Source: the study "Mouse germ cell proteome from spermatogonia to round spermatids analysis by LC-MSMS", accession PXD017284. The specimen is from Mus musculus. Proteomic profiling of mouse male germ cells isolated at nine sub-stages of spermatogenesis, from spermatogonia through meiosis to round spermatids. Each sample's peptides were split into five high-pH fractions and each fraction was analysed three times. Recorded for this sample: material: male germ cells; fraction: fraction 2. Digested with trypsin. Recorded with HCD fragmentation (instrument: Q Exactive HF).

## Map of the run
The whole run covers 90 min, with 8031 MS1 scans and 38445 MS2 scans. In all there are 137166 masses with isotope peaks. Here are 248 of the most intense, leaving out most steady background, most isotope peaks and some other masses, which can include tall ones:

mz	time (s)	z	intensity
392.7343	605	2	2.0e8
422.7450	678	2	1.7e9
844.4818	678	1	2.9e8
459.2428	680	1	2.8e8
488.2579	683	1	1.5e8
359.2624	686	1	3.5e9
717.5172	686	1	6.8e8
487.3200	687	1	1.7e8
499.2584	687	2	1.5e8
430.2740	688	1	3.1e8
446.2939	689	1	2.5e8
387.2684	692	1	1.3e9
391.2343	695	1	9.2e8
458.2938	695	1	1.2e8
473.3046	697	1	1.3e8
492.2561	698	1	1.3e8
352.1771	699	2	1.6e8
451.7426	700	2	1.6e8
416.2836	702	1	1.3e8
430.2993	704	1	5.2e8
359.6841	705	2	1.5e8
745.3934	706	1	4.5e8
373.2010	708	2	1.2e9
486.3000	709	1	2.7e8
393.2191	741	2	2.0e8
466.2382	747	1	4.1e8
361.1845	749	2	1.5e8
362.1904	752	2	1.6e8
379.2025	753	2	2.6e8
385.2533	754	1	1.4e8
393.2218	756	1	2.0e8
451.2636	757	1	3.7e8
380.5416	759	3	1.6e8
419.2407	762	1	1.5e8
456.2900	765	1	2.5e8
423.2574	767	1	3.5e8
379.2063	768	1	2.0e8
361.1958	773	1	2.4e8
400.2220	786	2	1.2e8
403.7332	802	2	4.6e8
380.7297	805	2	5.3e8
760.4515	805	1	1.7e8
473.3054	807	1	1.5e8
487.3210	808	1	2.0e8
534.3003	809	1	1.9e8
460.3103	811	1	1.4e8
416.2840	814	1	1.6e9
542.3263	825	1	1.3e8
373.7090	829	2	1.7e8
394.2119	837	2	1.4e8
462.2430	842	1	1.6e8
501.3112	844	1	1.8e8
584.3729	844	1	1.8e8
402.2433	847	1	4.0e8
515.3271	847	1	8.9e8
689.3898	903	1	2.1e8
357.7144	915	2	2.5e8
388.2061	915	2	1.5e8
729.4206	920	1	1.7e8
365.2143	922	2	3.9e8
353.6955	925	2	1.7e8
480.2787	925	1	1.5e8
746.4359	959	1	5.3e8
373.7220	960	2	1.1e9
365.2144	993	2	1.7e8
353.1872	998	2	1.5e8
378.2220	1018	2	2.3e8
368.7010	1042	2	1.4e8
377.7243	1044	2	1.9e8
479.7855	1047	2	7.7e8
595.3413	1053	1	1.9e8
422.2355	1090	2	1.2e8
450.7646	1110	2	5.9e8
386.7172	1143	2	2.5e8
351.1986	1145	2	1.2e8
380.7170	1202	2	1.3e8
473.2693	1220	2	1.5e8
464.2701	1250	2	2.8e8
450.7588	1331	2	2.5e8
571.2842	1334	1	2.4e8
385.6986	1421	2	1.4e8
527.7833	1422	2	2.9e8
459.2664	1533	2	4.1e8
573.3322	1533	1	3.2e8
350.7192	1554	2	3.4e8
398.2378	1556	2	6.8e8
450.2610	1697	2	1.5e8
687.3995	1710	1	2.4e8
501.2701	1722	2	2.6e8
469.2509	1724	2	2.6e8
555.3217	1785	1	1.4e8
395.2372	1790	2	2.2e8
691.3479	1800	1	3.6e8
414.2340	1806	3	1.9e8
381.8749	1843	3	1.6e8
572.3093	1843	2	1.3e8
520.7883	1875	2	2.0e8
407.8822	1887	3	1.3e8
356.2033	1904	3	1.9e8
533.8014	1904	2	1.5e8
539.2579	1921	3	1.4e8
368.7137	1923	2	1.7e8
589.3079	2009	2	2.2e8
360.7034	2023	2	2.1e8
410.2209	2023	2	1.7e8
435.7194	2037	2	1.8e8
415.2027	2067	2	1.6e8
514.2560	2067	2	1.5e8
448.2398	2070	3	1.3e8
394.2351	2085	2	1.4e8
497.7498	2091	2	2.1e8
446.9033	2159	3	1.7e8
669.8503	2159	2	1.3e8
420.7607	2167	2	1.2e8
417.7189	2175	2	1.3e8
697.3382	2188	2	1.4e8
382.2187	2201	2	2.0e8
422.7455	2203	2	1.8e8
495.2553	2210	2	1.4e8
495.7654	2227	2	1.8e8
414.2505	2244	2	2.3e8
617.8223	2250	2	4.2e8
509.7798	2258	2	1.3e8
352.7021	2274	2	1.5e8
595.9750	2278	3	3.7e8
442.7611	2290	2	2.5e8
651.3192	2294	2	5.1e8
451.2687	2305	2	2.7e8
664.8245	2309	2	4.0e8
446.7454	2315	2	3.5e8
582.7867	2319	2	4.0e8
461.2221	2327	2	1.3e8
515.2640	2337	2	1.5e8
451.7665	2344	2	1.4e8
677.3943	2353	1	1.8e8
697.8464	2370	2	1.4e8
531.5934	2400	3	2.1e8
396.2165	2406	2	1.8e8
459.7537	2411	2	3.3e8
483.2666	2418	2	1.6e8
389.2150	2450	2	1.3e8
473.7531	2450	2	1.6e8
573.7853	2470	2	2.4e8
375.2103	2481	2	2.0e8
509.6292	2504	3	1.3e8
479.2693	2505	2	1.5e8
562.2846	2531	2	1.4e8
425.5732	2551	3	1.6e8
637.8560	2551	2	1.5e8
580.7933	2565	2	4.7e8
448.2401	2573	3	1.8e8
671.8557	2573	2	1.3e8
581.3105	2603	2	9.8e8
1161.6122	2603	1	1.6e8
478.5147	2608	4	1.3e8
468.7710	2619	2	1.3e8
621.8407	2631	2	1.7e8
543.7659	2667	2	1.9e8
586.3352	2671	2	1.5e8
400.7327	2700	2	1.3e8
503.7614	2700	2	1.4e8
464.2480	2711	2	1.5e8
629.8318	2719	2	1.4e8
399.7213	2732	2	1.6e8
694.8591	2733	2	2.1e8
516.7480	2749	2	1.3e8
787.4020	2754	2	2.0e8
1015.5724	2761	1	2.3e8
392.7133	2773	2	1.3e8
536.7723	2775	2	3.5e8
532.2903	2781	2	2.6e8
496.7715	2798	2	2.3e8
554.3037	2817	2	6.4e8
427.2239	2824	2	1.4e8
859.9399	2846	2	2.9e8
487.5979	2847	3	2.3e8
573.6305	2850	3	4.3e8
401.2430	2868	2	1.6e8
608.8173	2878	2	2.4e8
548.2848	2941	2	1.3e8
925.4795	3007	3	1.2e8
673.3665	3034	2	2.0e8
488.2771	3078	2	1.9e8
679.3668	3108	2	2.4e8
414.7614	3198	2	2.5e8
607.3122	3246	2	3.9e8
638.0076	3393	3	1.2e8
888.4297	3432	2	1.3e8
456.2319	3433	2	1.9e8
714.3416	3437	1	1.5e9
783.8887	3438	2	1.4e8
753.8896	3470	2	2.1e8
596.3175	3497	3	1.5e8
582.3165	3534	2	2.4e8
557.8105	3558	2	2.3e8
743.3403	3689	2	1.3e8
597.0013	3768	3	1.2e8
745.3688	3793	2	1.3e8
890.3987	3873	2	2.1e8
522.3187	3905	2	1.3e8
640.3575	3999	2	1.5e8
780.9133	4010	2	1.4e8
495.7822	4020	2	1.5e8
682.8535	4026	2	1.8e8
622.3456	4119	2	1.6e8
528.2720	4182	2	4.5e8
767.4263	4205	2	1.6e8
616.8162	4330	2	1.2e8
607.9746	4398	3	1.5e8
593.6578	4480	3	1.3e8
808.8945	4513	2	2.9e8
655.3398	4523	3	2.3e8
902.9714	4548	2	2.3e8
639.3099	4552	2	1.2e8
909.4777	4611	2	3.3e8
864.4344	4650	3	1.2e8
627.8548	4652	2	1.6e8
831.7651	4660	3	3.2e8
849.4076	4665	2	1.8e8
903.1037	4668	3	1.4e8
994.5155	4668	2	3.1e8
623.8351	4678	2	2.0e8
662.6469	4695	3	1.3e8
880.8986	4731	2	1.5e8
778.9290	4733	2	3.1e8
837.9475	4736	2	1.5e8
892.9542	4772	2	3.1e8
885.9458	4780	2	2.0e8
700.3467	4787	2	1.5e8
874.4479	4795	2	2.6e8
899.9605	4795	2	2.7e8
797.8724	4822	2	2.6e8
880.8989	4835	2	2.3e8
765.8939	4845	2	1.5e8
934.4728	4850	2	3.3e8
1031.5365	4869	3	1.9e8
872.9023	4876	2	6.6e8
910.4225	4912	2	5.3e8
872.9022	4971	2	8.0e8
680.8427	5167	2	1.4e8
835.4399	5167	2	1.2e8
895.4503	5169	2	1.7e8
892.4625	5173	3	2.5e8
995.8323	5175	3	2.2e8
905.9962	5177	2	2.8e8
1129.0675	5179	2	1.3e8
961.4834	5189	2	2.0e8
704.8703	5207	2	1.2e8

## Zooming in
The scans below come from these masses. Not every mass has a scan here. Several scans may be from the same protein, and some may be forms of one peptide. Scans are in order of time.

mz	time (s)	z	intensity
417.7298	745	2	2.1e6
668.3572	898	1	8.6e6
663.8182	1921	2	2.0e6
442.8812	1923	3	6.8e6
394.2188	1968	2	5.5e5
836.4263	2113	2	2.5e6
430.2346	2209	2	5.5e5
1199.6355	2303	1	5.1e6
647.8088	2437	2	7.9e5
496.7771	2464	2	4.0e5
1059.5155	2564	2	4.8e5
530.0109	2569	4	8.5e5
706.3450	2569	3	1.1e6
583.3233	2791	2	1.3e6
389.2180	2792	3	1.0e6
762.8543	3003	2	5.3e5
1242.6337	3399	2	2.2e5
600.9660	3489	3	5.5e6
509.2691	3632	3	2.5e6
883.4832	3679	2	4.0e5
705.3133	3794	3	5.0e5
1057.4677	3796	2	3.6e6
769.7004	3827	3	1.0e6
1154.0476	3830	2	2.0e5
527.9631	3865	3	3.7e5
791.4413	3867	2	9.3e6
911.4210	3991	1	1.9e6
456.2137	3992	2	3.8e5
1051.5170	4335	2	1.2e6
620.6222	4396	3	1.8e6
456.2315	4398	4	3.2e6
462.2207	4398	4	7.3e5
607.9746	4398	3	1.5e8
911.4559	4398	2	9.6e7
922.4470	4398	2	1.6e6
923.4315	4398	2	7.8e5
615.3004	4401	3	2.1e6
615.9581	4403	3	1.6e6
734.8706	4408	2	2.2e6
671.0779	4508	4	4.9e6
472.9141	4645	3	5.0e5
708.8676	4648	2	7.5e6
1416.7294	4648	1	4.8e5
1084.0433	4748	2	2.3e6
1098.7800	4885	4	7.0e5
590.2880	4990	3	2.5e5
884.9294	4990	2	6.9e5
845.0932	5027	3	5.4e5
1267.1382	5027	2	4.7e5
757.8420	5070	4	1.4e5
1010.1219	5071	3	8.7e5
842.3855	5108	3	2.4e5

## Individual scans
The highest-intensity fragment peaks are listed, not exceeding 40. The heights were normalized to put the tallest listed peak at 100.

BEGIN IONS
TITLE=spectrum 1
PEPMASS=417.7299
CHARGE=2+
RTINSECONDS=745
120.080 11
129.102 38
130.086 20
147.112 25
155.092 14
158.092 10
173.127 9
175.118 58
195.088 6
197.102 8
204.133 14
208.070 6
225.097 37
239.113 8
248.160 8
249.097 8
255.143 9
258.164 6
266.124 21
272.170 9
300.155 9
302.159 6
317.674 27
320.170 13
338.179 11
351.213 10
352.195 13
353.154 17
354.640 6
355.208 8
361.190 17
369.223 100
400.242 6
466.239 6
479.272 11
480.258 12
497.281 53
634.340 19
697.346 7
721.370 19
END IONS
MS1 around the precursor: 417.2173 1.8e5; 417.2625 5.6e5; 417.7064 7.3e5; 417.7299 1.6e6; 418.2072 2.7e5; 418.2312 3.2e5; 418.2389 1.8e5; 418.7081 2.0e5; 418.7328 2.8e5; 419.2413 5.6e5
Proposed sequence: ISHQPPR
Probability: 99%
From: Meiosis 1 arrest protein (M1ap, Q9Z0E1)
Peaks accounted for: 158.092 -> y1-NH3 | 173.127 -> a2 | 175.118 -> y1 | 197.102 -> internal SH-CO | 225.097 -> internal SH | 255.143 -> y2-NH3 | 266.124 -> internal HQ | 272.170 -> y2 | 317.674 -> y5++ | 320.170 -> b3-H2O | 338.179 -> b3 | 351.213 -> y3-H2O | 352.195 -> y3-NH3 | 353.154 -> internal SHQ | 361.190 -> y6++ | 369.223 -> y3 | 466.239 -> b4 | 479.272 -> y4-H2O | 480.258 -> y4-NH3 | 497.281 -> y4 | 634.340 -> y5 | 721.370 -> y6

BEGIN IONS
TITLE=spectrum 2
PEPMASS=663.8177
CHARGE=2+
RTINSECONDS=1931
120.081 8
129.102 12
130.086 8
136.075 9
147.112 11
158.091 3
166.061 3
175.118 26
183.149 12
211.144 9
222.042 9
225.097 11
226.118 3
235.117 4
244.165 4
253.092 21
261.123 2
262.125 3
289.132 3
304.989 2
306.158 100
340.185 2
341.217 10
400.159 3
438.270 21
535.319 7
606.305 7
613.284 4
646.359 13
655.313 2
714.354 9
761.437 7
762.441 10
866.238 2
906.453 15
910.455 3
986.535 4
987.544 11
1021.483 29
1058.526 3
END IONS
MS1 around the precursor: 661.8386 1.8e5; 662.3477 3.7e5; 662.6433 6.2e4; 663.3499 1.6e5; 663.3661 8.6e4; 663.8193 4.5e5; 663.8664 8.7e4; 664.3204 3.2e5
Proposed sequence: DHFGRPPVDMR
Probability: 99%
From: SR-related and CTD-associated factor 8 (Scaf8, Q6DID3)
Peaks accounted for: 120.081 -> F immonium | 158.091 -> y1-NH3 | 175.118 -> y1 | 225.097 -> a2 | 253.092 -> b2 | 289.132 -> y2-NH3 | 306.158 -> y2 | 400.159 -> b3 | 606.305 -> y10++ | 613.284 -> b5 | 714.354 -> y6 | 906.453 -> b8 | 910.455 -> y8-NH3 | 1021.483 -> b9

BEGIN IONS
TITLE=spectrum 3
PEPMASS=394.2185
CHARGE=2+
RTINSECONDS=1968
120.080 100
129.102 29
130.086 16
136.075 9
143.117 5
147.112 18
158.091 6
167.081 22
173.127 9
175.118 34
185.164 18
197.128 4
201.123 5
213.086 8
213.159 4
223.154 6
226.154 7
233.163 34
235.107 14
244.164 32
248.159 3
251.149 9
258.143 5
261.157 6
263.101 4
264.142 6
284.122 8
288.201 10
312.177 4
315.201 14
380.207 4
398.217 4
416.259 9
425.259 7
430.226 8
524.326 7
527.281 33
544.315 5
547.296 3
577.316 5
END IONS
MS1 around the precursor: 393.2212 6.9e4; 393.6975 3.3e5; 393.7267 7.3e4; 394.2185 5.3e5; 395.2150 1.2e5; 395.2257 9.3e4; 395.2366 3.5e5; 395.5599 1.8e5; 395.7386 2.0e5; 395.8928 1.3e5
Proposed sequence: LFPGEPK
Probability: 55%
Could also be: none of these, probability 45%
From: Matrix metalloproteinase-20 (Mmp20, P57748), if the peptide is right
Peaks accounted for: 120.080 -> F immonium | 129.102 -> y1-H2O | 130.086 -> y1-NH3 | 147.112 -> y1 | 226.154 -> y2-H2O | 233.163 -> a2 | 244.164 -> y2 | 261.157 -> b2 | 264.142 -> y5++ | 284.122 -> internal PGE | 430.226 -> y4 | 527.281 -> y5

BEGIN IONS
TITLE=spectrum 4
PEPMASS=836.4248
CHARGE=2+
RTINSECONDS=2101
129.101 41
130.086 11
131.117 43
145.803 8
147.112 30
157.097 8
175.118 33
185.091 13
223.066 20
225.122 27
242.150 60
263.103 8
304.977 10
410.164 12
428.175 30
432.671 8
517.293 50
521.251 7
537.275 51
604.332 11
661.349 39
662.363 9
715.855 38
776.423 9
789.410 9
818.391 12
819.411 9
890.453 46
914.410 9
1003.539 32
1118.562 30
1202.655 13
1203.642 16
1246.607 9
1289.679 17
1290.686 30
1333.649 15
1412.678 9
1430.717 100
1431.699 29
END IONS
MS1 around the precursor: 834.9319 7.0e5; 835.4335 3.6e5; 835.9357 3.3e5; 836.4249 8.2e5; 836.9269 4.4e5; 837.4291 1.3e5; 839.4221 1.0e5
Proposed sequence: IQPSGADLTQGSPSSVK
Probability: 99%
From: MORC family CW-type zinc finger protein 1 (Morc1, Q9WVL5)
Peaks accounted for: 129.101 -> y1-H2O | 130.086 -> y1-NH3 | 147.112 -> y1 | 157.097 -> internal PS-CO | 185.091 -> internal PS | 225.122 -> b2-NH3 | 242.150 -> b2 | 428.175 -> internal PSGAD | 517.293 -> y5 | 537.275 -> b6-NH3 | 604.332 -> y6 | 661.349 -> y7 | 715.855 -> y15++ | 789.410 -> y8 | 890.453 -> y9 | 1003.539 -> y10 | 1118.562 -> y11 | 1246.607 -> y13 | 1333.649 -> y14 | 1412.678 -> y15-H2O | 1430.717 -> y15

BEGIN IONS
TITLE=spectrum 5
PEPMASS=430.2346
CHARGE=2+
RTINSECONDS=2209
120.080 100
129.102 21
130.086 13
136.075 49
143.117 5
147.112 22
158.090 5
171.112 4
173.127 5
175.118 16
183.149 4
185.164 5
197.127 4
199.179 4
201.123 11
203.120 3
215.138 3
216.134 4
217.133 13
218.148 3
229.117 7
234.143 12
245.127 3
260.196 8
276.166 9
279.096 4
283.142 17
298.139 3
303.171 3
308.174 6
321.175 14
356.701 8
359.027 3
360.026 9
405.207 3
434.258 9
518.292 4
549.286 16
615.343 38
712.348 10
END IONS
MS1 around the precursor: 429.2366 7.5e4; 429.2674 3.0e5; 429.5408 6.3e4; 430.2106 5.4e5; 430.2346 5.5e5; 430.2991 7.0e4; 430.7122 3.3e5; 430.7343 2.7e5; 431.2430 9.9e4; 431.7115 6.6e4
Proposed sequence: FPPIETR
Probability: 99%
From: SR-related and CTD-associated factor 8 (Scaf8, Q6DID3)
Peaks accounted for: 120.080 -> F immonium | 158.090 -> y1-NH3 | 175.118 -> y1 | 217.133 -> a2 | 245.127 -> b2 | 276.166 -> y2 | 308.174 -> y5++ | 356.701 -> y6++ | 405.207 -> y3 | 518.292 -> y4 | 615.343 -> y5

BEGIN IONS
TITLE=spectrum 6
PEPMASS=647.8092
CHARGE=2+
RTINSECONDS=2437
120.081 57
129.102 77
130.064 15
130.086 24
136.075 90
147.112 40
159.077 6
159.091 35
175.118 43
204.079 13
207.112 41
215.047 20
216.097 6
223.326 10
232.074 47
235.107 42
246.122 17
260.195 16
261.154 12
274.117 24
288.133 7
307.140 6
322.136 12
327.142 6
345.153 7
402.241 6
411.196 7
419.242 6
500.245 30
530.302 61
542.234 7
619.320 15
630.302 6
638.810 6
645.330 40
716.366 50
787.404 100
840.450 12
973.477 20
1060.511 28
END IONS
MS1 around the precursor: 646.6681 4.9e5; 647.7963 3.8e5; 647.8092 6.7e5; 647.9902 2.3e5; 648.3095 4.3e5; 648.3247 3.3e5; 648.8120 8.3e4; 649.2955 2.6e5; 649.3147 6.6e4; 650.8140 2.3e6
Proposed sequence: YASWAAN(deam)QINR
Probability: 95%
From: ER membrane protein complex subunit 2 (Emc2, Q9CRD2)
Peaks accounted for: 136.075 -> Y immonium | 159.077 -> internal AS | 159.091 -> W immonium | 175.118 -> y1 | 207.112 -> a2 | 235.107 -> b2 | 246.122 -> internal SW-CO | 274.117 -> internal SW | 322.136 -> b3 | 327.142 -> internal ASW-H2O | 345.153 -> internal ASW | 402.241 -> y3 | 530.302 -> y4 | 638.810 -> parent-H2O++ | 645.330 -> y5 | 716.366 -> y6 | 787.404 -> y7 | 973.477 -> y8 | 1060.511 -> y9

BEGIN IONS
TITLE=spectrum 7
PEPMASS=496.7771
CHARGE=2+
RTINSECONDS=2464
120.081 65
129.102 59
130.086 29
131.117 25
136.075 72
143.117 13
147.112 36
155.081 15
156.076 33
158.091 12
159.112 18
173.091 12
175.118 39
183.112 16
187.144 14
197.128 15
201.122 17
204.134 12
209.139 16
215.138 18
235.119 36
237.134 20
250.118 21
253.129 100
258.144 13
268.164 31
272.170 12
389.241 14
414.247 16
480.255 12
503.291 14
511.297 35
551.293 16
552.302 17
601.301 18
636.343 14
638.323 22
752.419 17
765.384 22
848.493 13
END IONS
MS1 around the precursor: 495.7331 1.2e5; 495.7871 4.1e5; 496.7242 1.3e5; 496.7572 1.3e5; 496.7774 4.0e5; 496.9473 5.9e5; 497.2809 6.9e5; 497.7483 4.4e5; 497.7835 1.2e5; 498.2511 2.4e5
Proposed sequence: KEVGRFEK
Probability: 45%
Could also be: none of these, probability 55%
From: Sorting nexin-2 (Snx2, Q9CWK8), if the peptide is right
Peaks accounted for: 120.081 -> F immonium | 129.102 -> y1-H2O | 130.086 -> y1-NH3 | 147.112 -> y1 | 258.144 -> b2 | 636.343 -> y5

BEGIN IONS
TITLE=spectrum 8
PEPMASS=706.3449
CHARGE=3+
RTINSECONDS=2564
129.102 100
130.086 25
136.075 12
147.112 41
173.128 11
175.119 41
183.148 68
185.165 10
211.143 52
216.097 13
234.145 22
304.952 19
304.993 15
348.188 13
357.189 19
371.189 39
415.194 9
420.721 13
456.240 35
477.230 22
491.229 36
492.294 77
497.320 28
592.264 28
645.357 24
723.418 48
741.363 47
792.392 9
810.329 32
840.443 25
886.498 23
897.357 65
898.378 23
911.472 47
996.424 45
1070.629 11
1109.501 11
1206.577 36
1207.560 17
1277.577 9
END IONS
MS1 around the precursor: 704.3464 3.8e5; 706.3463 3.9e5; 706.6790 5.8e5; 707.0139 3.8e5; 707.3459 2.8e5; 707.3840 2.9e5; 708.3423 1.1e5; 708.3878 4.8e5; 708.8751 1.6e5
Proposed sequence: KFAQEHVAPLVSSMDENSK
Probability: 99%
From: Short/branched chain specific acyl-CoA dehydrogenase, mitochondrial (Acadsb, Q9DBL1)
Peaks accounted for: 129.102 -> y1-H2O | 130.086 -> y1-NH3 | 147.112 -> y1 | 183.148 -> internal PL-CO | 211.143 -> internal PL | 234.145 -> y2 | 348.188 -> y3 | 371.189 -> b6++ | 420.721 -> b7++ | 456.240 -> b8++ | 477.230 -> y4 | 592.264 -> y5 | 645.357 -> b12-H2O++ | 741.363 -> b6 | 810.329 -> y7 | 840.443 -> b7 | 897.357 -> y8 | 911.472 -> b8 | 996.424 -> y9 | 1109.501 -> y10 | 1206.577 -> y11

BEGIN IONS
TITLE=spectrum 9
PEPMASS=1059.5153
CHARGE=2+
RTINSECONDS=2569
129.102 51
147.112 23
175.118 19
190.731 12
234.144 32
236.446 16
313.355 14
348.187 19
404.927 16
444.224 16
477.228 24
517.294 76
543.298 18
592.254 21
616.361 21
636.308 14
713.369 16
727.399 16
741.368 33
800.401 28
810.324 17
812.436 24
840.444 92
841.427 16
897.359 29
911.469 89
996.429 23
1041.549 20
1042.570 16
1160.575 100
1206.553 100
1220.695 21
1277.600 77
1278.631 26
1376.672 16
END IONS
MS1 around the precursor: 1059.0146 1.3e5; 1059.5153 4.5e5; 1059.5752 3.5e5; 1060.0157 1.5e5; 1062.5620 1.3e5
Proposed sequence: KFAQEHVAPLVSSMDENSK picked at isotope +1
Probability: 99%
From: Short/branched chain specific acyl-CoA dehydrogenase, mitochondrial (Acadsb, Q9DBL1)
Peaks accounted for: 129.102 -> y1-H2O | 147.112 -> y1 | 234.144 -> y2 | 348.187 -> y3 | 477.228 -> y4 | 592.254 -> y5 | 713.369 -> a6 | 741.368 -> b6 | 810.324 -> y7 | 812.436 -> a7 | 840.444 -> b7 | 897.359 -> y8 | 911.469 -> b8 | 996.429 -> y9 | 1206.553 -> y11 | 1277.600 -> y12 | 1376.672 -> y13

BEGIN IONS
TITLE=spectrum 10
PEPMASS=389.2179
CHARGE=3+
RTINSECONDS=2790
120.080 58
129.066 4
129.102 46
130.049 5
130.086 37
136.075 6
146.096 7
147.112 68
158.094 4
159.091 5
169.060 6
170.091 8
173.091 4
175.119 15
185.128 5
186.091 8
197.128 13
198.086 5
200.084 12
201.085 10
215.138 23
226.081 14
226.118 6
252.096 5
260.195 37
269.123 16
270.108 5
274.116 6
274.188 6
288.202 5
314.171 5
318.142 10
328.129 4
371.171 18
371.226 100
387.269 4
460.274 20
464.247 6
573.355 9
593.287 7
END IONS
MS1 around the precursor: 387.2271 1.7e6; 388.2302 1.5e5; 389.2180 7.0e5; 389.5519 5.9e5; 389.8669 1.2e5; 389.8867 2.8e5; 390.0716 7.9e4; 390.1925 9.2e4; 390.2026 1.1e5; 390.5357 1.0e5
Proposed sequence: KTSFEIAELK
Probability: 99%
From: YEATS domain-containing protein 4 (Yeats4, Q9CR11)
Peaks accounted for: 120.080 -> F immonium | 129.102 -> y1-H2O | 130.086 -> y1-NH3 | 147.112 -> y1 | 159.091 -> b3++ | 173.091 -> internal AE-CO | 185.128 -> internal IA | 201.085 -> internal AE | 260.195 -> y2 | 314.171 -> internal EIA | 371.226 -> y3-H2O | 460.274 -> y4 | 464.247 -> b4 | 573.355 -> y5 | 593.287 -> b5

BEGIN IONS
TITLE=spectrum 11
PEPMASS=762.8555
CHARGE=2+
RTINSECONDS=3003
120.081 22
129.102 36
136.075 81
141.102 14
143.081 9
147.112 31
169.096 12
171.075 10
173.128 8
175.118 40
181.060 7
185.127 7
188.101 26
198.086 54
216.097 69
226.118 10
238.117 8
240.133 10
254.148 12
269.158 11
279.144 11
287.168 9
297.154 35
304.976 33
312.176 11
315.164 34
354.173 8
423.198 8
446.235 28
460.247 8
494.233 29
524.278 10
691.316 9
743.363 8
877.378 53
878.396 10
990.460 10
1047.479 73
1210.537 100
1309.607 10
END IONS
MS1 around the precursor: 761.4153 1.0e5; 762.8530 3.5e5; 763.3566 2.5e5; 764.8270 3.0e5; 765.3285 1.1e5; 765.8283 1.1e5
Proposed sequence: NTVYGIDAMNPSSR
Probability: 99%
From: Eukaryotic translation initiation factor 3 subunit J-A (Eif3j1, Q3UGC7) (or a close relative)
Peaks accounted for: 136.075 -> Y immonium | 175.118 -> y1 | 188.101 -> a2 | 198.086 -> b2-H2O | 216.097 -> b2 | 287.168 -> a3 | 297.154 -> b3-H2O | 315.164 -> b3 | 446.235 -> y4 | 691.316 -> y6 | 877.378 -> y8 | 990.460 -> y9 | 1047.479 -> y10 | 1210.537 -> y11 | 1309.607 -> y12

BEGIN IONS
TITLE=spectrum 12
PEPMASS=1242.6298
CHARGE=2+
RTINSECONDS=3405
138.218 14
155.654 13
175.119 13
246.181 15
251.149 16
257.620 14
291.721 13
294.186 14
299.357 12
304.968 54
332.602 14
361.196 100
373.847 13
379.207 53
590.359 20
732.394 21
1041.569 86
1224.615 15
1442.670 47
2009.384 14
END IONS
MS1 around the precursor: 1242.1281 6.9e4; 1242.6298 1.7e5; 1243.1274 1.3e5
Proposed sequence: HLQPTPEPQSPTEPPAWGSSIVK picked at isotope +1
Probability: 60%
Could also be: none of these, probability 40%
From: DENN domain-containing protein 4C (Dennd4c, A6H8H2), if the peptide is right
Peaks accounted for: 246.181 -> y2 | 251.149 -> b2 | 361.196 -> b3-H2O | 379.207 -> b3 | 1041.569 -> y10 | 1442.670 -> b13

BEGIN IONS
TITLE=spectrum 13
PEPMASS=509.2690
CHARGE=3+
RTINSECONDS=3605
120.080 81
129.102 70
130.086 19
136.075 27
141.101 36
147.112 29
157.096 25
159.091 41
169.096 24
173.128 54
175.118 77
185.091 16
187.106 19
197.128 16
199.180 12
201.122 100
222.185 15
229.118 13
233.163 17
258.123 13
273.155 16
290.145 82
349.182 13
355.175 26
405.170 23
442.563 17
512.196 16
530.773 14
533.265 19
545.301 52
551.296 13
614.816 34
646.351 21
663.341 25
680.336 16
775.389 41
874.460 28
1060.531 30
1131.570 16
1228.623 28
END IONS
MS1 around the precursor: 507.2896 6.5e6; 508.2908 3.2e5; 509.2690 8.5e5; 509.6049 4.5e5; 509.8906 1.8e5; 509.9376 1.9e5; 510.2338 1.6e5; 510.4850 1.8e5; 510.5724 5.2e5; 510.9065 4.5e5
Proposed sequence: ISPPAWVELKDDR
Probability: 99%
From: Piwi-like protein 2 (Piwil2, Q8CDG1)
Peaks accounted for: 141.101 -> internal PA-CO | 157.096 -> internal SP-CO | 159.091 -> W immonium | 169.096 -> internal PA | 173.128 -> a2 | 175.118 -> y1 | 185.091 -> internal SP | 201.122 -> b2 | 229.118 -> internal VE | 258.123 -> internal AW | 290.145 -> y2 | 355.175 -> internal PAW | 405.170 -> y3 | 442.563 -> y11+++ | 530.773 -> y8++ | 533.265 -> y4 | 551.296 -> internal PPAWV | 614.816 -> y10++ | 646.351 -> y5 | 663.341 -> y11++ | 680.336 -> internal PPAWVE | 775.389 -> y6 | 874.460 -> y7 | 1060.531 -> y8 | 1131.570 -> y9 | 1228.623 -> y10

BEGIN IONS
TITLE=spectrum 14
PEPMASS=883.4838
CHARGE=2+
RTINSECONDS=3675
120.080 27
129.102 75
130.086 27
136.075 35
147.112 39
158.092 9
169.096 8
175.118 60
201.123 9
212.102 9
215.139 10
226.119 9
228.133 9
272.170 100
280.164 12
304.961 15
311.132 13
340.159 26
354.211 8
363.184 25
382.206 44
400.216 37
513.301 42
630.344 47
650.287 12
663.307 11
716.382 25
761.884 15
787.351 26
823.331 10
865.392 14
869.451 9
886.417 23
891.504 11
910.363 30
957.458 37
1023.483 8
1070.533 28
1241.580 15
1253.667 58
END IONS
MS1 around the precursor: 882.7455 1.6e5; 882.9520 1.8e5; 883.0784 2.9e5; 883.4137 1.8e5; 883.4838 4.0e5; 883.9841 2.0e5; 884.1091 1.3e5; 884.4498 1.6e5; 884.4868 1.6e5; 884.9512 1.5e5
Proposed sequence: KGVN(deam)LPGAAVDLPAVSEK
Probability: 90%
From: Pyruvate kinase PKM (Pkm, P52480)
Peaks accounted for: 129.102 -> y1-H2O | 130.086 -> y1-NH3 | 147.112 -> y1 | 169.096 -> b2-NH3 | 226.119 -> internal PGA | 363.184 -> y3 | 382.206 -> b4-H2O | 400.216 -> b4 | 513.301 -> b5 | 630.344 -> y6 | 1253.667 -> y13

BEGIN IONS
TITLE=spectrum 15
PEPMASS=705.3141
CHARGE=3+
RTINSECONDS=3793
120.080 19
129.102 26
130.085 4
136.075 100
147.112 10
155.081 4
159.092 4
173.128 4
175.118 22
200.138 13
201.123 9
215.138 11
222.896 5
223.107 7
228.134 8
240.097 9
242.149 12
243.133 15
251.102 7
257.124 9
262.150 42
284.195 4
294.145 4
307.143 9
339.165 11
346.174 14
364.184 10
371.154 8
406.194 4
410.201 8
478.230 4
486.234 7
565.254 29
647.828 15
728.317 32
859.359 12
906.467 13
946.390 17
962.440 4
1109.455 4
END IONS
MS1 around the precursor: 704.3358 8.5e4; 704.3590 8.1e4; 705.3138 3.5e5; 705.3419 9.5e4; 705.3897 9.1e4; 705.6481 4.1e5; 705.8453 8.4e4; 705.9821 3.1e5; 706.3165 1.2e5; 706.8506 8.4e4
Proposed sequence: LSYLSAPGSEYSMYSTDSR
Probability: 99%
From: Tight junction protein 1 (Tjp1, P39447)
Peaks accounted for: 136.075 -> Y immonium | 155.081 -> internal PG | 173.128 -> a2 | 175.118 -> y1 | 201.123 -> b2 | 223.107 -> internal SY-CO | 251.102 -> internal SY | 262.150 -> y2 | 346.174 -> b3-H2O | 364.184 -> b3 | 371.154 -> internal PGSE | 565.254 -> y5 | 728.317 -> y6 | 859.359 -> y7 | 946.390 -> y8 | 1109.455 -> y9

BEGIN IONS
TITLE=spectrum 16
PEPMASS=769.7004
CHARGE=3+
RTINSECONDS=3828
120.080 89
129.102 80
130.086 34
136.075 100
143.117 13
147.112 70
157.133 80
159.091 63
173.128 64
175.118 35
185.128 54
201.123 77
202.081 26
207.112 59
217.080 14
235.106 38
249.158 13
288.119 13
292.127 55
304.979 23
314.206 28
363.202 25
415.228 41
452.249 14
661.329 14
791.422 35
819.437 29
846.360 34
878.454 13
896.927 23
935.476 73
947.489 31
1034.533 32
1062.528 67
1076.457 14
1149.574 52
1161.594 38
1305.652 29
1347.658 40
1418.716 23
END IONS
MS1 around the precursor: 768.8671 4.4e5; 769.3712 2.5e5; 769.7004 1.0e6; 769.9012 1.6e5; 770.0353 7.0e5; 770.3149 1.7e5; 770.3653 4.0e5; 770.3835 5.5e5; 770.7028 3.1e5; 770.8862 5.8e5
Proposed sequence: LANSEGTSEAWVDQFTRPGNK
Probability: 99%
From: a variant or close relative of Peroxisomal targeting signal 1 receptor (Pex5, O09012)
Peaks accounted for: 120.080 -> F immonium | 129.102 -> y1-H2O | 130.086 -> y1-NH3 | 147.112 -> y1 | 157.133 -> a2 | 159.091 -> W immonium | 185.128 -> b2 | 202.081 -> internal NS | 217.080 -> internal SE | 288.119 -> internal EGT | 415.228 -> y4 | 819.437 -> y7 | 896.927 -> y16++ | 947.489 -> y8 | 1062.528 -> y9 | 1161.594 -> y10 | 1347.658 -> y11 | 1418.716 -> y12

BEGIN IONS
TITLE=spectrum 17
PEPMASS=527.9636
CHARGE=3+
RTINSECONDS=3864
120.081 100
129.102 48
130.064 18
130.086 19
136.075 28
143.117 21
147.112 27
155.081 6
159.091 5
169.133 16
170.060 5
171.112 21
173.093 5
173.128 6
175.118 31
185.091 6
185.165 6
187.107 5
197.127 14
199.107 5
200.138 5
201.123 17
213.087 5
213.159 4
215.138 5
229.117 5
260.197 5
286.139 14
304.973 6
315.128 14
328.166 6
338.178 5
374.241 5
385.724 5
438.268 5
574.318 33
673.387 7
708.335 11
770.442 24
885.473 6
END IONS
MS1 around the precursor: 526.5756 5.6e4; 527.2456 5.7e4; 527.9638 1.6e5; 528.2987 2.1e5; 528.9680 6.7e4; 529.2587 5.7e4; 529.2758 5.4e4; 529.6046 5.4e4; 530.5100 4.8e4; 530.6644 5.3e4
Proposed sequence: LGASVVGIDPVAENIK
Probability: 99%
From: Ubiquinone biosynthesis O-methyltransferase, mitochondrial (Coq3, Q8BMS4)
Peaks accounted for: 129.102 -> y1-H2O | 130.086 -> y1-NH3 | 143.117 -> a2 | 147.112 -> y1 | 171.112 -> b2 | 260.197 -> y2 | 286.139 -> internal GID | 315.128 -> internal AEN | 374.241 -> y3 | 385.724 -> y7++ | 574.318 -> y5 | 673.387 -> y6 | 770.442 -> y7 | 885.473 -> y8

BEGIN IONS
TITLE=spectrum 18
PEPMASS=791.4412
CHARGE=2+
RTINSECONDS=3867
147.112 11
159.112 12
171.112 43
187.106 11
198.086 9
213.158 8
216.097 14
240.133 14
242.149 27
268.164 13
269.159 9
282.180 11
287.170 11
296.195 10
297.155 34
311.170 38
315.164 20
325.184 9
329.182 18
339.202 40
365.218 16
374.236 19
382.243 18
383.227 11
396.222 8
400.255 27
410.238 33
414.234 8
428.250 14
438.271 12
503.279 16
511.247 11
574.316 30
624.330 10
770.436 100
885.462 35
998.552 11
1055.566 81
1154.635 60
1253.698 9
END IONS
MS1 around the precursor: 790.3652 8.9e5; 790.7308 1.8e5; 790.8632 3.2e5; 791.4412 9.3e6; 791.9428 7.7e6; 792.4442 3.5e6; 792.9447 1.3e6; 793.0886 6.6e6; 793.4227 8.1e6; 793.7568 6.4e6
Same neutral mass as scan 17, in a different charge state and at about the same time. Recurring here: that scan's b2, y1, y3, y5, y7 and y8.
Proposed sequence: LGASVVGIDPVAENIK
Probability: 99%
From: Ubiquinone biosynthesis O-methyltransferase, mitochondrial (Coq3, Q8BMS4)
Peaks accounted for: 147.112 -> y1 | 159.112 -> internal SV-CO | 171.112 -> b2 | 187.106 -> internal SV | 198.086 -> internal GAS-H2O | 216.097 -> internal GAS | 242.149 -> b3 | 268.164 -> internal PVA | 311.170 -> b4-H2O | 315.164 -> internal GASV | 329.182 -> b4 | 374.236 -> y3 | 400.255 -> a5 | 410.238 -> b5-H2O | 428.250 -> b5 | 503.279 -> y4 | 511.247 -> internal PVAEN | 574.316 -> y5 | 624.330 -> internal PVAENI | 770.436 -> y7 | 885.462 -> y8 | 998.552 -> y9 | 1055.566 -> y10 | 1154.635 -> y11 | 1253.698 -> y12

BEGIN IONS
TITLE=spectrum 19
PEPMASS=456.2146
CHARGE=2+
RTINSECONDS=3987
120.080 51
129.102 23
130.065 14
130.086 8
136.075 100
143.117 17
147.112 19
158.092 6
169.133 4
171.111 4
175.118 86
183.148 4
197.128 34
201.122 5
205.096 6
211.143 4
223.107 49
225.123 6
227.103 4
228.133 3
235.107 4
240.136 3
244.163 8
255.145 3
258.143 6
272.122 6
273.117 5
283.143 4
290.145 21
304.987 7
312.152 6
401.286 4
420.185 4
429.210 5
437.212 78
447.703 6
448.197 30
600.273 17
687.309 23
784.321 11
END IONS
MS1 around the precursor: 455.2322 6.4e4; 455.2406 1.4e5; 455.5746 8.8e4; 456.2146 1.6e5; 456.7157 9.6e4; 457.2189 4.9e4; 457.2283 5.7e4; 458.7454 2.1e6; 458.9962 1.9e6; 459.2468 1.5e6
Proposed sequence: (pyro)-QLSYFDR
Probability: 99%
From: Tight junction protein 1 (Tjp1, P39447)
Peaks accounted for: 120.080 -> F immonium | 136.075 -> Y immonium | 158.092 -> y1-NH3 | 175.118 -> y1 | 197.128 -> a2 | 201.122 -> internal LS | 225.123 -> b2 | 273.117 -> y2-NH3 | 290.145 -> y2 | 312.152 -> b3 | 420.185 -> y3-NH3 | 437.212 -> y3 | 447.703 -> parent-NH3++ | 600.273 -> y4 | 687.309 -> y5

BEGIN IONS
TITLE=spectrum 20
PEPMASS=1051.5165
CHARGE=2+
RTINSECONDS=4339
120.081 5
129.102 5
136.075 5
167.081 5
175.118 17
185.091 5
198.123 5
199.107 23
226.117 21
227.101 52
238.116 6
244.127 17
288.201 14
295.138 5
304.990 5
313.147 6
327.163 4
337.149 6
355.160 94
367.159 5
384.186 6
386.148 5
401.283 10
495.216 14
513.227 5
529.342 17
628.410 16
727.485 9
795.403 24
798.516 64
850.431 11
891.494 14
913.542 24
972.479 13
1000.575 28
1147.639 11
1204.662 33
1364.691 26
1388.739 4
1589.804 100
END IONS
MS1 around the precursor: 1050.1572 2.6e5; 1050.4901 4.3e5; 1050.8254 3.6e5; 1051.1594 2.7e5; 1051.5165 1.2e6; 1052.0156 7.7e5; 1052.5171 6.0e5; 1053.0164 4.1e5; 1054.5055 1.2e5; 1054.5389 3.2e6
Proposed sequence: GTPEQPQC(cam)GFSN(deam)AVVQILR
Probability: 99%
From: Glutaredoxin-related protein 5, mitochondrial (Glrx5, Q80Y14)
Peaks accounted for: 120.081 -> F immonium | 175.118 -> y1 | 198.123 -> internal QP-CO | 199.107 -> internal TP | 226.117 -> internal QP | 227.101 -> internal PE | 238.116 -> b3-H2O | 288.201 -> y2 | 337.149 -> internal PEQ-H2O | 355.160 -> internal PEQ | 367.159 -> b4-H2O | 386.148 -> internal PQC(cam) | 401.283 -> y3 | 495.216 -> b5-H2O | 513.227 -> b5 | 529.342 -> y4 | 628.410 -> y5 | 727.485 -> y6 | 795.403 -> y14++ | 798.516 -> y7 | 850.431 -> y15-H2O++ | 913.542 -> y8 | 972.479 -> y17++ | 1000.575 -> y9 | 1147.639 -> y10 | 1204.662 -> y11 | 1364.691 -> y12 | 1589.804 -> y14

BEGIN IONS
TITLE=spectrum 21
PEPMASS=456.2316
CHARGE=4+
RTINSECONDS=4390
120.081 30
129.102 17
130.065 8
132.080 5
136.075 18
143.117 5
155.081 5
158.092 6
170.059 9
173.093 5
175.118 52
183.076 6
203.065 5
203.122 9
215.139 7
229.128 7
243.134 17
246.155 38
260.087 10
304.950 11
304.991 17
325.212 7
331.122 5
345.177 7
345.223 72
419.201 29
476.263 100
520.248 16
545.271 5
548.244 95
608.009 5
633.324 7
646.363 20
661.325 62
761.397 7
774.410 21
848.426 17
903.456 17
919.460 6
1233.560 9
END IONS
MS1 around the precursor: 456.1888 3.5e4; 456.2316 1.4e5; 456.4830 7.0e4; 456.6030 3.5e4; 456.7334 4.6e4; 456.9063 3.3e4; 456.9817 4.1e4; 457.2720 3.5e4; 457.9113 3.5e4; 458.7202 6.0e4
Proposed sequence: RFDEILEASDGIMVAR
Probability: 99%
From: Pyruvate kinase PKM (Pkm, P52480)
Peaks accounted for: 120.081 -> F immonium | 158.092 -> y1-NH3 | 175.118 -> y1 | 203.065 -> internal SD | 215.139 -> internal EI-CO | 229.128 -> y2-NH3 | 243.134 -> internal EI | 246.155 -> y2 | 260.087 -> internal SDG | 331.122 -> internal ASDG | 345.223 -> y3 | 419.201 -> b3 | 476.263 -> y4 | 520.248 -> a4 | 548.244 -> b4 | 646.363 -> y6 | 661.325 -> b5 | 761.397 -> y7 | 774.410 -> b6 | 848.426 -> y8 | 903.456 -> b7 | 919.460 -> y9 | 1233.560 -> b11

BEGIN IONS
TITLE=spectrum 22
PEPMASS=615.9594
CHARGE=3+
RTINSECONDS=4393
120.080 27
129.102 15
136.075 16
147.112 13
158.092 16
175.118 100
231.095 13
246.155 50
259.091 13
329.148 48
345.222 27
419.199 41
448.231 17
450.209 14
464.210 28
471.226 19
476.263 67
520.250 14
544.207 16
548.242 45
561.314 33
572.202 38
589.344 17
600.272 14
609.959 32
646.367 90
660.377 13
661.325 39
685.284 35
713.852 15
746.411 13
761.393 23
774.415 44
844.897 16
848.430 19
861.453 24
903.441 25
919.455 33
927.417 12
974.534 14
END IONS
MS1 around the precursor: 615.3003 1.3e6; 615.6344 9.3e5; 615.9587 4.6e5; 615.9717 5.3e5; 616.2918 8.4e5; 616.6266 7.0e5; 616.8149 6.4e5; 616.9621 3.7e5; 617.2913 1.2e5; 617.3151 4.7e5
Against scan 21, this peptide measures about 23.96 Da heavier. Recurring here: that scan's y1, y2, y3, y4, y6, y7, y8 and y9. Shifted by that mass: that scan's b4 to 572.202, b5 to 685.284, b7 to 927.417.
Proposed sequence: RFDEILEASDGIMVAR, carrying an aluminium ion in place of three protons (+23.958 Da) at an undetermined site
Probability: 90%
From: Pyruvate kinase PKM (Pkm, P52480)
Peaks accounted for: 120.080 -> F immonium | 158.092 -> y1-NH3 | 175.118 -> y1 | 246.155 -> y2 | 345.222 -> y3 | 419.199 -> b3 | 464.210 -> b7++ | 476.263 -> y4 | 544.207 -> a4 | 572.202 -> b4 | 589.344 -> y5 | 609.959 -> parent-H2O+++ | 646.367 -> y6 | 685.284 -> b5 | 761.393 -> y7 | 848.430 -> y8 | 919.455 -> y9 | 927.417 -> b7

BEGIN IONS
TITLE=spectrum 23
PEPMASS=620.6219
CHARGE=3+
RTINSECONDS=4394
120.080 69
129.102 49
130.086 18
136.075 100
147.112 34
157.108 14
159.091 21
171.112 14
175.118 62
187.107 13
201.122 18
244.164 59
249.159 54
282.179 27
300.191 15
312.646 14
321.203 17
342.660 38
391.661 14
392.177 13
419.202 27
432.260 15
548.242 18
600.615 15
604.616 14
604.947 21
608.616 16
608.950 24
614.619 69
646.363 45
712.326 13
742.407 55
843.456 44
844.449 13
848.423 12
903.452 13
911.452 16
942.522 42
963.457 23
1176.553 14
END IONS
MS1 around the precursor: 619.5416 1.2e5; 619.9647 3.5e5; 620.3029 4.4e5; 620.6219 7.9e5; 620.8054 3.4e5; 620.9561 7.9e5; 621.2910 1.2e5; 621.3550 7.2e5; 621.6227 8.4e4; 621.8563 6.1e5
Proposed sequence: RFDEILEASDGIMVAR + a calcium ion in place of two protons (+37.947 Da) (site open)
Probability: 40%
Could also be: none of these, probability 60%
From: Pyruvate kinase PKM (Pkm, P52480), if the peptide is right
Peaks accounted for: 120.080 -> F immonium | 157.108 -> y1-H2O | 175.118 -> y1 | 391.661 -> y7-NH3++ | 419.202 -> b3 | 548.242 -> b4 | 614.619 -> parent-H2O+++ | 646.363 -> y6 | 712.326 -> y13-H2O++ | 903.452 -> b7

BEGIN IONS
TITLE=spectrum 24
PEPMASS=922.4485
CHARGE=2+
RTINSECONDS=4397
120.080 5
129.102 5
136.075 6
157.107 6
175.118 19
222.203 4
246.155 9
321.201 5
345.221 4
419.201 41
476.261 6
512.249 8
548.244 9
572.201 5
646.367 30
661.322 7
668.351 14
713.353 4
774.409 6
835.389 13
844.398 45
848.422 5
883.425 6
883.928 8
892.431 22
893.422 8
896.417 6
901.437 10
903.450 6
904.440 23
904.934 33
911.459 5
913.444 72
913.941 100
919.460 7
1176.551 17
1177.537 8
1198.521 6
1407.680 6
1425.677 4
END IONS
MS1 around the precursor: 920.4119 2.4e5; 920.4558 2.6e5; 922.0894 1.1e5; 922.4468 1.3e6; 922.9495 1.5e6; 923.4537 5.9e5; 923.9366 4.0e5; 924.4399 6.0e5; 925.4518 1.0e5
Relative to scan 21, the neutral mass is about 21.99 Da heavier. The peaks in common include that scan's b5, b6, b7, y1, y2, y3, y4 and y6.
Proposed sequence: RFDEILEASDGIMVAR with a sodium ion in place of a proton (+21.982 Da); the site is not settled
Probability: 90%
From: Pyruvate kinase PKM (Pkm, P52480)
Peaks accounted for: 120.080 -> F immonium | 157.107 -> y1-H2O | 175.118 -> y1 | 246.155 -> y2 | 345.221 -> y3 | 419.201 -> b3 | 476.261 -> y4 | 548.244 -> b4 | 646.367 -> y6 | 661.322 -> b5 | 713.353 -> y13++ | 774.409 -> b6 | 835.389 -> b15++ | 844.398 -> y15++ | 903.450 -> b7 | 913.444 -> parent-H2O++ | 913.941 -> parent-NH3++ | 1198.521 -> b10 | 1407.680 -> y13-H2O | 1425.677 -> y13

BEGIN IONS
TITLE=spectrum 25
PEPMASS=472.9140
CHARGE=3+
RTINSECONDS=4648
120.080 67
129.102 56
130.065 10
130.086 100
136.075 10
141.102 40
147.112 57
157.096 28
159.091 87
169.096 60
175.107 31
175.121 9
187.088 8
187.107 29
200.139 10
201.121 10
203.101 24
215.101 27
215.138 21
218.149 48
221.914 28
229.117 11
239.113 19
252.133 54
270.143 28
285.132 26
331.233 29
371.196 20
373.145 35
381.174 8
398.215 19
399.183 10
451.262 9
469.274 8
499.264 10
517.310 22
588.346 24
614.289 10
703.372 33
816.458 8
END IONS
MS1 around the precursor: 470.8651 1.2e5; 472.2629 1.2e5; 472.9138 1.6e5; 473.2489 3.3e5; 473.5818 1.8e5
Proposed sequence: TTPATELDAWLAK
Probability: 99%
From: UPF0696 protein C11orf68 homolog (Bles03, Q8VD62)
Peaks accounted for: 129.102 -> y1-H2O | 130.086 -> y1-NH3 | 141.102 -> internal PA-CO | 147.112 -> y1 | 159.091 -> W immonium | 169.096 -> internal PA | 175.107 -> a2 | 200.139 -> y2-H2O | 201.121 -> y2-NH3 | 203.101 -> b2 | 218.149 -> y2 | 229.117 -> internal LD | 252.133 -> internal TPA-H2O | 270.143 -> internal TPA | 331.233 -> y3 | 399.183 -> internal PATE | 517.310 -> y4 | 588.346 -> y5 | 703.372 -> y6 | 816.458 -> y7

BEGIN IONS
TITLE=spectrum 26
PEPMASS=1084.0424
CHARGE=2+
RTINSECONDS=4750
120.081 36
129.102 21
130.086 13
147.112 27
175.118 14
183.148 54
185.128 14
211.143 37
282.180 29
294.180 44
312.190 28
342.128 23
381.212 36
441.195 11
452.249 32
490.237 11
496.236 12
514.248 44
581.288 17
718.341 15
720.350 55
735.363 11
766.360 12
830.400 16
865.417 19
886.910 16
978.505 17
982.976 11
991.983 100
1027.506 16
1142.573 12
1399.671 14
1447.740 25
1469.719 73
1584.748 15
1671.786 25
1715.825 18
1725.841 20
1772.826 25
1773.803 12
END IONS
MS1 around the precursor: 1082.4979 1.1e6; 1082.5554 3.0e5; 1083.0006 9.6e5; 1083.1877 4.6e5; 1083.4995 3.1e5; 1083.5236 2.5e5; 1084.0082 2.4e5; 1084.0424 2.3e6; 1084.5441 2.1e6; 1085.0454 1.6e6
Proposed sequence: unassigned

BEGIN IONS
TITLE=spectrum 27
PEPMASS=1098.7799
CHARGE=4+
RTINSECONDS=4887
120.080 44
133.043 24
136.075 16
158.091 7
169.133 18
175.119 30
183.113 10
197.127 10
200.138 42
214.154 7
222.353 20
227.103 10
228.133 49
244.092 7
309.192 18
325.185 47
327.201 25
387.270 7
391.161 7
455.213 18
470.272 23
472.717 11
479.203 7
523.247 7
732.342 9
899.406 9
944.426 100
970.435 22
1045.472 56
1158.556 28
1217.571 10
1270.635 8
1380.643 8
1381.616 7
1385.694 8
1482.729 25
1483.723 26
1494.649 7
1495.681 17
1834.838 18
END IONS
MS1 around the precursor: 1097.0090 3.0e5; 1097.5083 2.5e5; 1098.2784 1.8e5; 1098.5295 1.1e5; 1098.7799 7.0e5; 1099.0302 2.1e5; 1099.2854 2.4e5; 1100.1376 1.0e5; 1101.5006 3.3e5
Proposed sequence: QVVPPFKPNISGEFGLDNFDSQFTNEPVQLTPDDDDIVR picked at isotope +2
Probability: 85%
Could also be: none of these, probability 15%
From: Protein kinase C iota type (Prkci, Q62074)
Peaks accounted for: 120.080 -> F immonium | 158.091 -> y1-NH3 | 169.133 -> internal VP-CO | 175.119 -> y1 | 197.127 -> internal VP | 200.138 -> a2 | 227.103 -> internal EP | 228.133 -> b2 | 244.092 -> internal NE | 309.192 -> b3-H2O | 325.185 -> internal PNI | 327.201 -> b3 | 387.270 -> y3 | 391.161 -> internal GEFG | 470.272 -> internal PPFK | 472.717 -> y8++ | 732.342 -> y6 | 944.426 -> y8 | 1045.472 -> y9 | 1158.556 -> y10 | 1385.694 -> y12 | 1482.729 -> y13 | 1483.723 -> y13 M+1

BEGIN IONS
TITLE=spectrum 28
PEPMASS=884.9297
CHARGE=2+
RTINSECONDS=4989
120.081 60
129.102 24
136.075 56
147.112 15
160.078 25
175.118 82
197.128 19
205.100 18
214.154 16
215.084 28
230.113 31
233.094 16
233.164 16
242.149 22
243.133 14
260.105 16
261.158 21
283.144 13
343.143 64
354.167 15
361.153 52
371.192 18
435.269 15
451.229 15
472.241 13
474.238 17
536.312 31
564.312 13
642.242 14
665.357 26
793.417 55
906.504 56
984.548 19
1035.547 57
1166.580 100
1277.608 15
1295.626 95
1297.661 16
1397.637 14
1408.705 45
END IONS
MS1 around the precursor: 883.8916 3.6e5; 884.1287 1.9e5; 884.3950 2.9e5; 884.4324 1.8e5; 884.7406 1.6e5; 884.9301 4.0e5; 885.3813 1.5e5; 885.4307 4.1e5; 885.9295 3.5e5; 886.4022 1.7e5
Proposed sequence: MTQLEMEIQETFLR
Probability: 99%
From: DENN domain-containing protein 4C (Dennd4c, A6H8H2)
Peaks accounted for: 120.081 -> F immonium | 175.118 -> y1 | 205.100 -> a2 | 214.154 -> internal QL-CO | 215.084 -> b2-H2O | 230.113 -> internal TQ | 233.094 -> b2 | 233.164 -> internal FL-CO | 242.149 -> internal QL | 243.133 -> internal LE | 261.158 -> internal FL | 343.143 -> b3-H2O | 361.153 -> b3 | 371.192 -> internal QLE | 435.269 -> y3 | 472.241 -> internal TQLE | 474.238 -> b4 | 536.312 -> y4 | 665.357 -> y5 | 793.417 -> y6 | 906.504 -> y7 | 1035.547 -> y8 | 1166.580 -> y9 | 1277.608 -> y10-H2O | 1295.626 -> y10 | 1408.705 -> y11

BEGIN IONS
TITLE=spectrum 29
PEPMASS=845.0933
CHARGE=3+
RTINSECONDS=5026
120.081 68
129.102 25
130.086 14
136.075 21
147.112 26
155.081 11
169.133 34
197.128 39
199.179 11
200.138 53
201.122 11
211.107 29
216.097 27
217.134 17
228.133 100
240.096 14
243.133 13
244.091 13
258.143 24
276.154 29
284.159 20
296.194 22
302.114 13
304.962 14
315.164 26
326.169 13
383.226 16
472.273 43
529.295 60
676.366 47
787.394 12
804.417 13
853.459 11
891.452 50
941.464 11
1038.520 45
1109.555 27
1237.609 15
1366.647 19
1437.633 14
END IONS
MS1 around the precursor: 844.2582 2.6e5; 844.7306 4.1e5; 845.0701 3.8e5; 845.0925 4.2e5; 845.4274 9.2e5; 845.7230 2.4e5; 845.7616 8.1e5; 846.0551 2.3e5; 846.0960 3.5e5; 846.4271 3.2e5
Proposed sequence: NLSPVVSN(deam)ELLEQAFSQFGPVEK
Probability: 90%
From: Paraspeckle component 1 (Pspc1, Q8R326)
Peaks accounted for: 120.081 -> F immonium | 129.102 -> y1-H2O | 130.086 -> y1-NH3 | 147.112 -> y1 | 155.081 -> internal GP | 169.133 -> internal PV-CO | 197.128 -> internal PV | 200.138 -> a2 | 201.122 -> internal LS | 211.107 -> b2-NH3 | 216.097 -> internal SQ | 228.133 -> b2 | 243.133 -> internal EL | 258.143 -> y2-H2O | 276.154 -> y2 | 284.159 -> internal SPV | 296.194 -> internal PVV | 315.164 -> b3 | 326.169 -> internal PVE | 383.226 -> internal SPVV | 472.273 -> y4 | 529.295 -> y5 | 676.366 -> y6 | 787.394 -> y7-NH3 | 804.417 -> y7 | 891.452 -> y8 | 1038.520 -> y9 | 1109.555 -> y10 | 1237.609 -> y11 | 1366.647 -> y12

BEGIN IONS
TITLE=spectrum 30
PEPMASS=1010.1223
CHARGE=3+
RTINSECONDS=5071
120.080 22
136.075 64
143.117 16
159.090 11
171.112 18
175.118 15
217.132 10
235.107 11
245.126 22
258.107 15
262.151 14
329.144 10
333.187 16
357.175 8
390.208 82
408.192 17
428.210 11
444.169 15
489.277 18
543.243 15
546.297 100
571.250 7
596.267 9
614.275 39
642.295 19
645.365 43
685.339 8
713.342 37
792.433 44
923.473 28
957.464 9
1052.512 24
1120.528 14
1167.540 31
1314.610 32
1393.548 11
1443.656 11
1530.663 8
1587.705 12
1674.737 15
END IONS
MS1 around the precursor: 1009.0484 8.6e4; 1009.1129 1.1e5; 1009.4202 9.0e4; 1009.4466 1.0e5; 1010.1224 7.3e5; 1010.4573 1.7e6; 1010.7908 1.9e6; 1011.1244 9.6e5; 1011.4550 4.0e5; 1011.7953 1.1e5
Proposed sequence: AVAGEADVPFYYASGSEFDEMFVGVGASR
Probability: 99%
From: ATP-dependent zinc metalloprotease YME1L1 (Yme1l1, O88967)
Peaks accounted for: 120.080 -> F immonium | 136.075 -> Y immonium | 143.117 -> a2 | 171.112 -> b2 | 175.118 -> y1 | 235.107 -> internal YA | 245.126 -> y2-NH3 | 258.107 -> internal AGE | 262.151 -> y2 | 329.144 -> internal AGEA | 333.187 -> y3 | 357.175 -> internal VAGE | 390.208 -> y4 | 408.192 -> internal PFY | 428.210 -> b5 | 489.277 -> y5 | 546.297 -> y6 | 571.250 -> internal PFYY | 596.267 -> b7-H2O | 614.275 -> b7 | 645.365 -> y7 | 713.342 -> b8 | 792.433 -> y8 | 923.473 -> y9 | 957.464 -> b10 | 1052.512 -> y10 | 1120.528 -> b11 | 1167.540 -> y11 | 1314.610 -> y12 | 1443.656 -> y13 | 1587.705 -> y15 | 1674.737 -> y16

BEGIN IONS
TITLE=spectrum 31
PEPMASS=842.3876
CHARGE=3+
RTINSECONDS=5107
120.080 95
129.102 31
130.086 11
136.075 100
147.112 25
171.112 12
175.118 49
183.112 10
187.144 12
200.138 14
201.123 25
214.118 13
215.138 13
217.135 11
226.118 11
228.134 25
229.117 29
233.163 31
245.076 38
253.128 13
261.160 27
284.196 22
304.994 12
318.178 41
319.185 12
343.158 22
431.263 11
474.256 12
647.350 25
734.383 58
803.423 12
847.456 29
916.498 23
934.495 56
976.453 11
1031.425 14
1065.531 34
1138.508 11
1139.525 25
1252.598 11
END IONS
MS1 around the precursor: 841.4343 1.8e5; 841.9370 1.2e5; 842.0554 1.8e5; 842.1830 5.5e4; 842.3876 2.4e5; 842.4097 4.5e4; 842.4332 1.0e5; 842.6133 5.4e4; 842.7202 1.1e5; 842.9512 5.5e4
Proposed sequence: no confident match

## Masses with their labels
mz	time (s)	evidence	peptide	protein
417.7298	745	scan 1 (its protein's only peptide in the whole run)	ISHQPPR	M1ap (rests on one peptide)
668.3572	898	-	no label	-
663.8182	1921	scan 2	DHFGRPPVDMR	Scaf8
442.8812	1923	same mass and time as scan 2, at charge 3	DHFGRPPVDMR	Scaf8
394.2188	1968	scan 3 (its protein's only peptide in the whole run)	LFPGEPK (uncertain)	Mmp20, if the peptide is right (rests on one peptide)
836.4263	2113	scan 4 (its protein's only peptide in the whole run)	IQPSGADLTQGSPSSVK	Morc1 (rests on one peptide)
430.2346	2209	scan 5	FPPIETR	Scaf8
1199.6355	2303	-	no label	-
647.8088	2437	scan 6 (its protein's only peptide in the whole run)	YASWAAN(deam)QINR	Emc2 (rests on one peptide)
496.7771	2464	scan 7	KEVGRFEK (only a guess)	Snx2, if the peptide is right
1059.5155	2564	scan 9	KFAQEHVAPLVSSMDENSK picked at isotope +1	Acadsb
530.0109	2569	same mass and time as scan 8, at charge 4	KFAQEHVAPLVSSMDENSK	Acadsb
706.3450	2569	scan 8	KFAQEHVAPLVSSMDENSK	Acadsb
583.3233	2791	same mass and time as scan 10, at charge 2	KTSFEIAELK	Yeats4
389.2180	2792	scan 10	KTSFEIAELK	Yeats4
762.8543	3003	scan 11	NTVYGIDAMNPSSR	Eif3j1 (or a close relative)
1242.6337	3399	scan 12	HLQPTPEPQSPTEPPAWGSSIVK picked at isotope +1 (uncertain)	Dennd4c, if the peptide is right
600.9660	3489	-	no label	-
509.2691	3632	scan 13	ISPPAWVELKDDR	Piwil2
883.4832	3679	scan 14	KGVN(deam)LPGAAVDLPAVSEK	Pkm
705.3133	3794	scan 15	LSYLSAPGSEYSMYSTDSR	Tjp1
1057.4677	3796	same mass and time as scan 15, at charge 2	LSYLSAPGSEYSMYSTDSR	Tjp1
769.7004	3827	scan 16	LANSEGTSEAWVDQFTRPGNK	a variant or close relative of Pex5
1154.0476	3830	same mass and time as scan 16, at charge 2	LANSEGTSEAWVDQFTRPGNK	a variant or close relative of Pex5
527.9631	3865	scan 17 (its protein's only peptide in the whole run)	LGASVVGIDPVAENIK	Coq3 (rests on one peptide)
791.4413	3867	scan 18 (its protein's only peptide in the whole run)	LGASVVGIDPVAENIK	Coq3 (rests on one peptide)
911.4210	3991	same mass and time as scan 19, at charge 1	(pyro)-QLSYFDR	Tjp1
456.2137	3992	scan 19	(pyro)-QLSYFDR	Tjp1
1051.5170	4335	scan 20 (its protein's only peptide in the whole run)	GTPEQPQC(cam)GFSN(deam)AVVQILR	Glrx5 (rests on one peptide)
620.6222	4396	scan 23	RFDEILEASDGIMVAR + a calcium ion in place of two protons (+37.947 Da) (site open) (only a guess)	Pkm, if the peptide is right
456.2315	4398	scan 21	RFDEILEASDGIMVAR	Pkm
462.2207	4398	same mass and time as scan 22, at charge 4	RFDEILEASDGIMVAR with an aluminium ion in place of three protons (+23.958 Da) (unlocalised)	Pkm
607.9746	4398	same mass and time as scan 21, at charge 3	RFDEILEASDGIMVAR	Pkm
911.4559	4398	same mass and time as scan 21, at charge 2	RFDEILEASDGIMVAR	Pkm
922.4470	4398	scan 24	RFDEILEASDGIMVAR with a sodium ion in place of a proton (+21.982 Da); the site is not settled	Pkm
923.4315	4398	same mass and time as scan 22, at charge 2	RFDEILEASDGIMVAR, carrying an aluminium ion in place of three protons (+23.958 Da) at an undetermined site	Pkm
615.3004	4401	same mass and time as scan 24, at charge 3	RFDEILEASDGIMVAR with a sodium ion in place of a proton (+21.982 Da); the site is not settled	Pkm
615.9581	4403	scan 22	RFDEILEASDGIMVAR and an aluminium ion in place of three protons (+23.958 Da), position not fixed by the fragments	Pkm
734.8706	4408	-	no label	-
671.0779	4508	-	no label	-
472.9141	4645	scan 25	TTPATELDAWLAK	Bles03
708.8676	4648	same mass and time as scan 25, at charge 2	TTPATELDAWLAK	Bles03
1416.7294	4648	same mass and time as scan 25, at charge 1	TTPATELDAWLAK	Bles03
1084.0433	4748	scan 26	no label	-
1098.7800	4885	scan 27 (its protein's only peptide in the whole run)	QVVPPFKPNISGEFGLDNFDSQFTNEPVQLTPDDDDIVR picked at isotope +2	Prkci (rests on one peptide)
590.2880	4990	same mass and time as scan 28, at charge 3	MTQLEMEIQETFLR	Dennd4c
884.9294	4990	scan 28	MTQLEMEIQETFLR	Dennd4c
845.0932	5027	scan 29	NLSPVVSN(deam)ELLEQAFSQFGPVEK	Pspc1
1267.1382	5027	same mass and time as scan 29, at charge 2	NLSPVVSN(deam)ELLEQAFSQFGPVEK	Pspc1
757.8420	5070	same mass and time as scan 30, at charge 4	AVAGEADVPFYYASGSEFDEMFVGVGASR	Yme1l1
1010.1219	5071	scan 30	AVAGEADVPFYYASGSEFDEMFVGVGASR	Yme1l1
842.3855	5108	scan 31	no label	-

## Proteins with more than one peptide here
- Scans 2 and 5: 2 peptides of SR-related and CTD-associated factor 8 (Scaf8, Q6DID3). These scans cover residues 1016-1022 and 1056-1066 of its 1268 residues.
- Scans 14, 21, 22 and 24: 2 peptides of Pyruvate kinase PKM (Pkm, P52480). These scans cover residues 207-224 and 279-294 of its 531 residues. Scan 23 may belong here too.
- Scans 15 and 19: 2 peptides of Tight junction protein 1 (Tjp1, P39447). These scans cover residues 820-838 and 1357-1363 of its 1745 residues.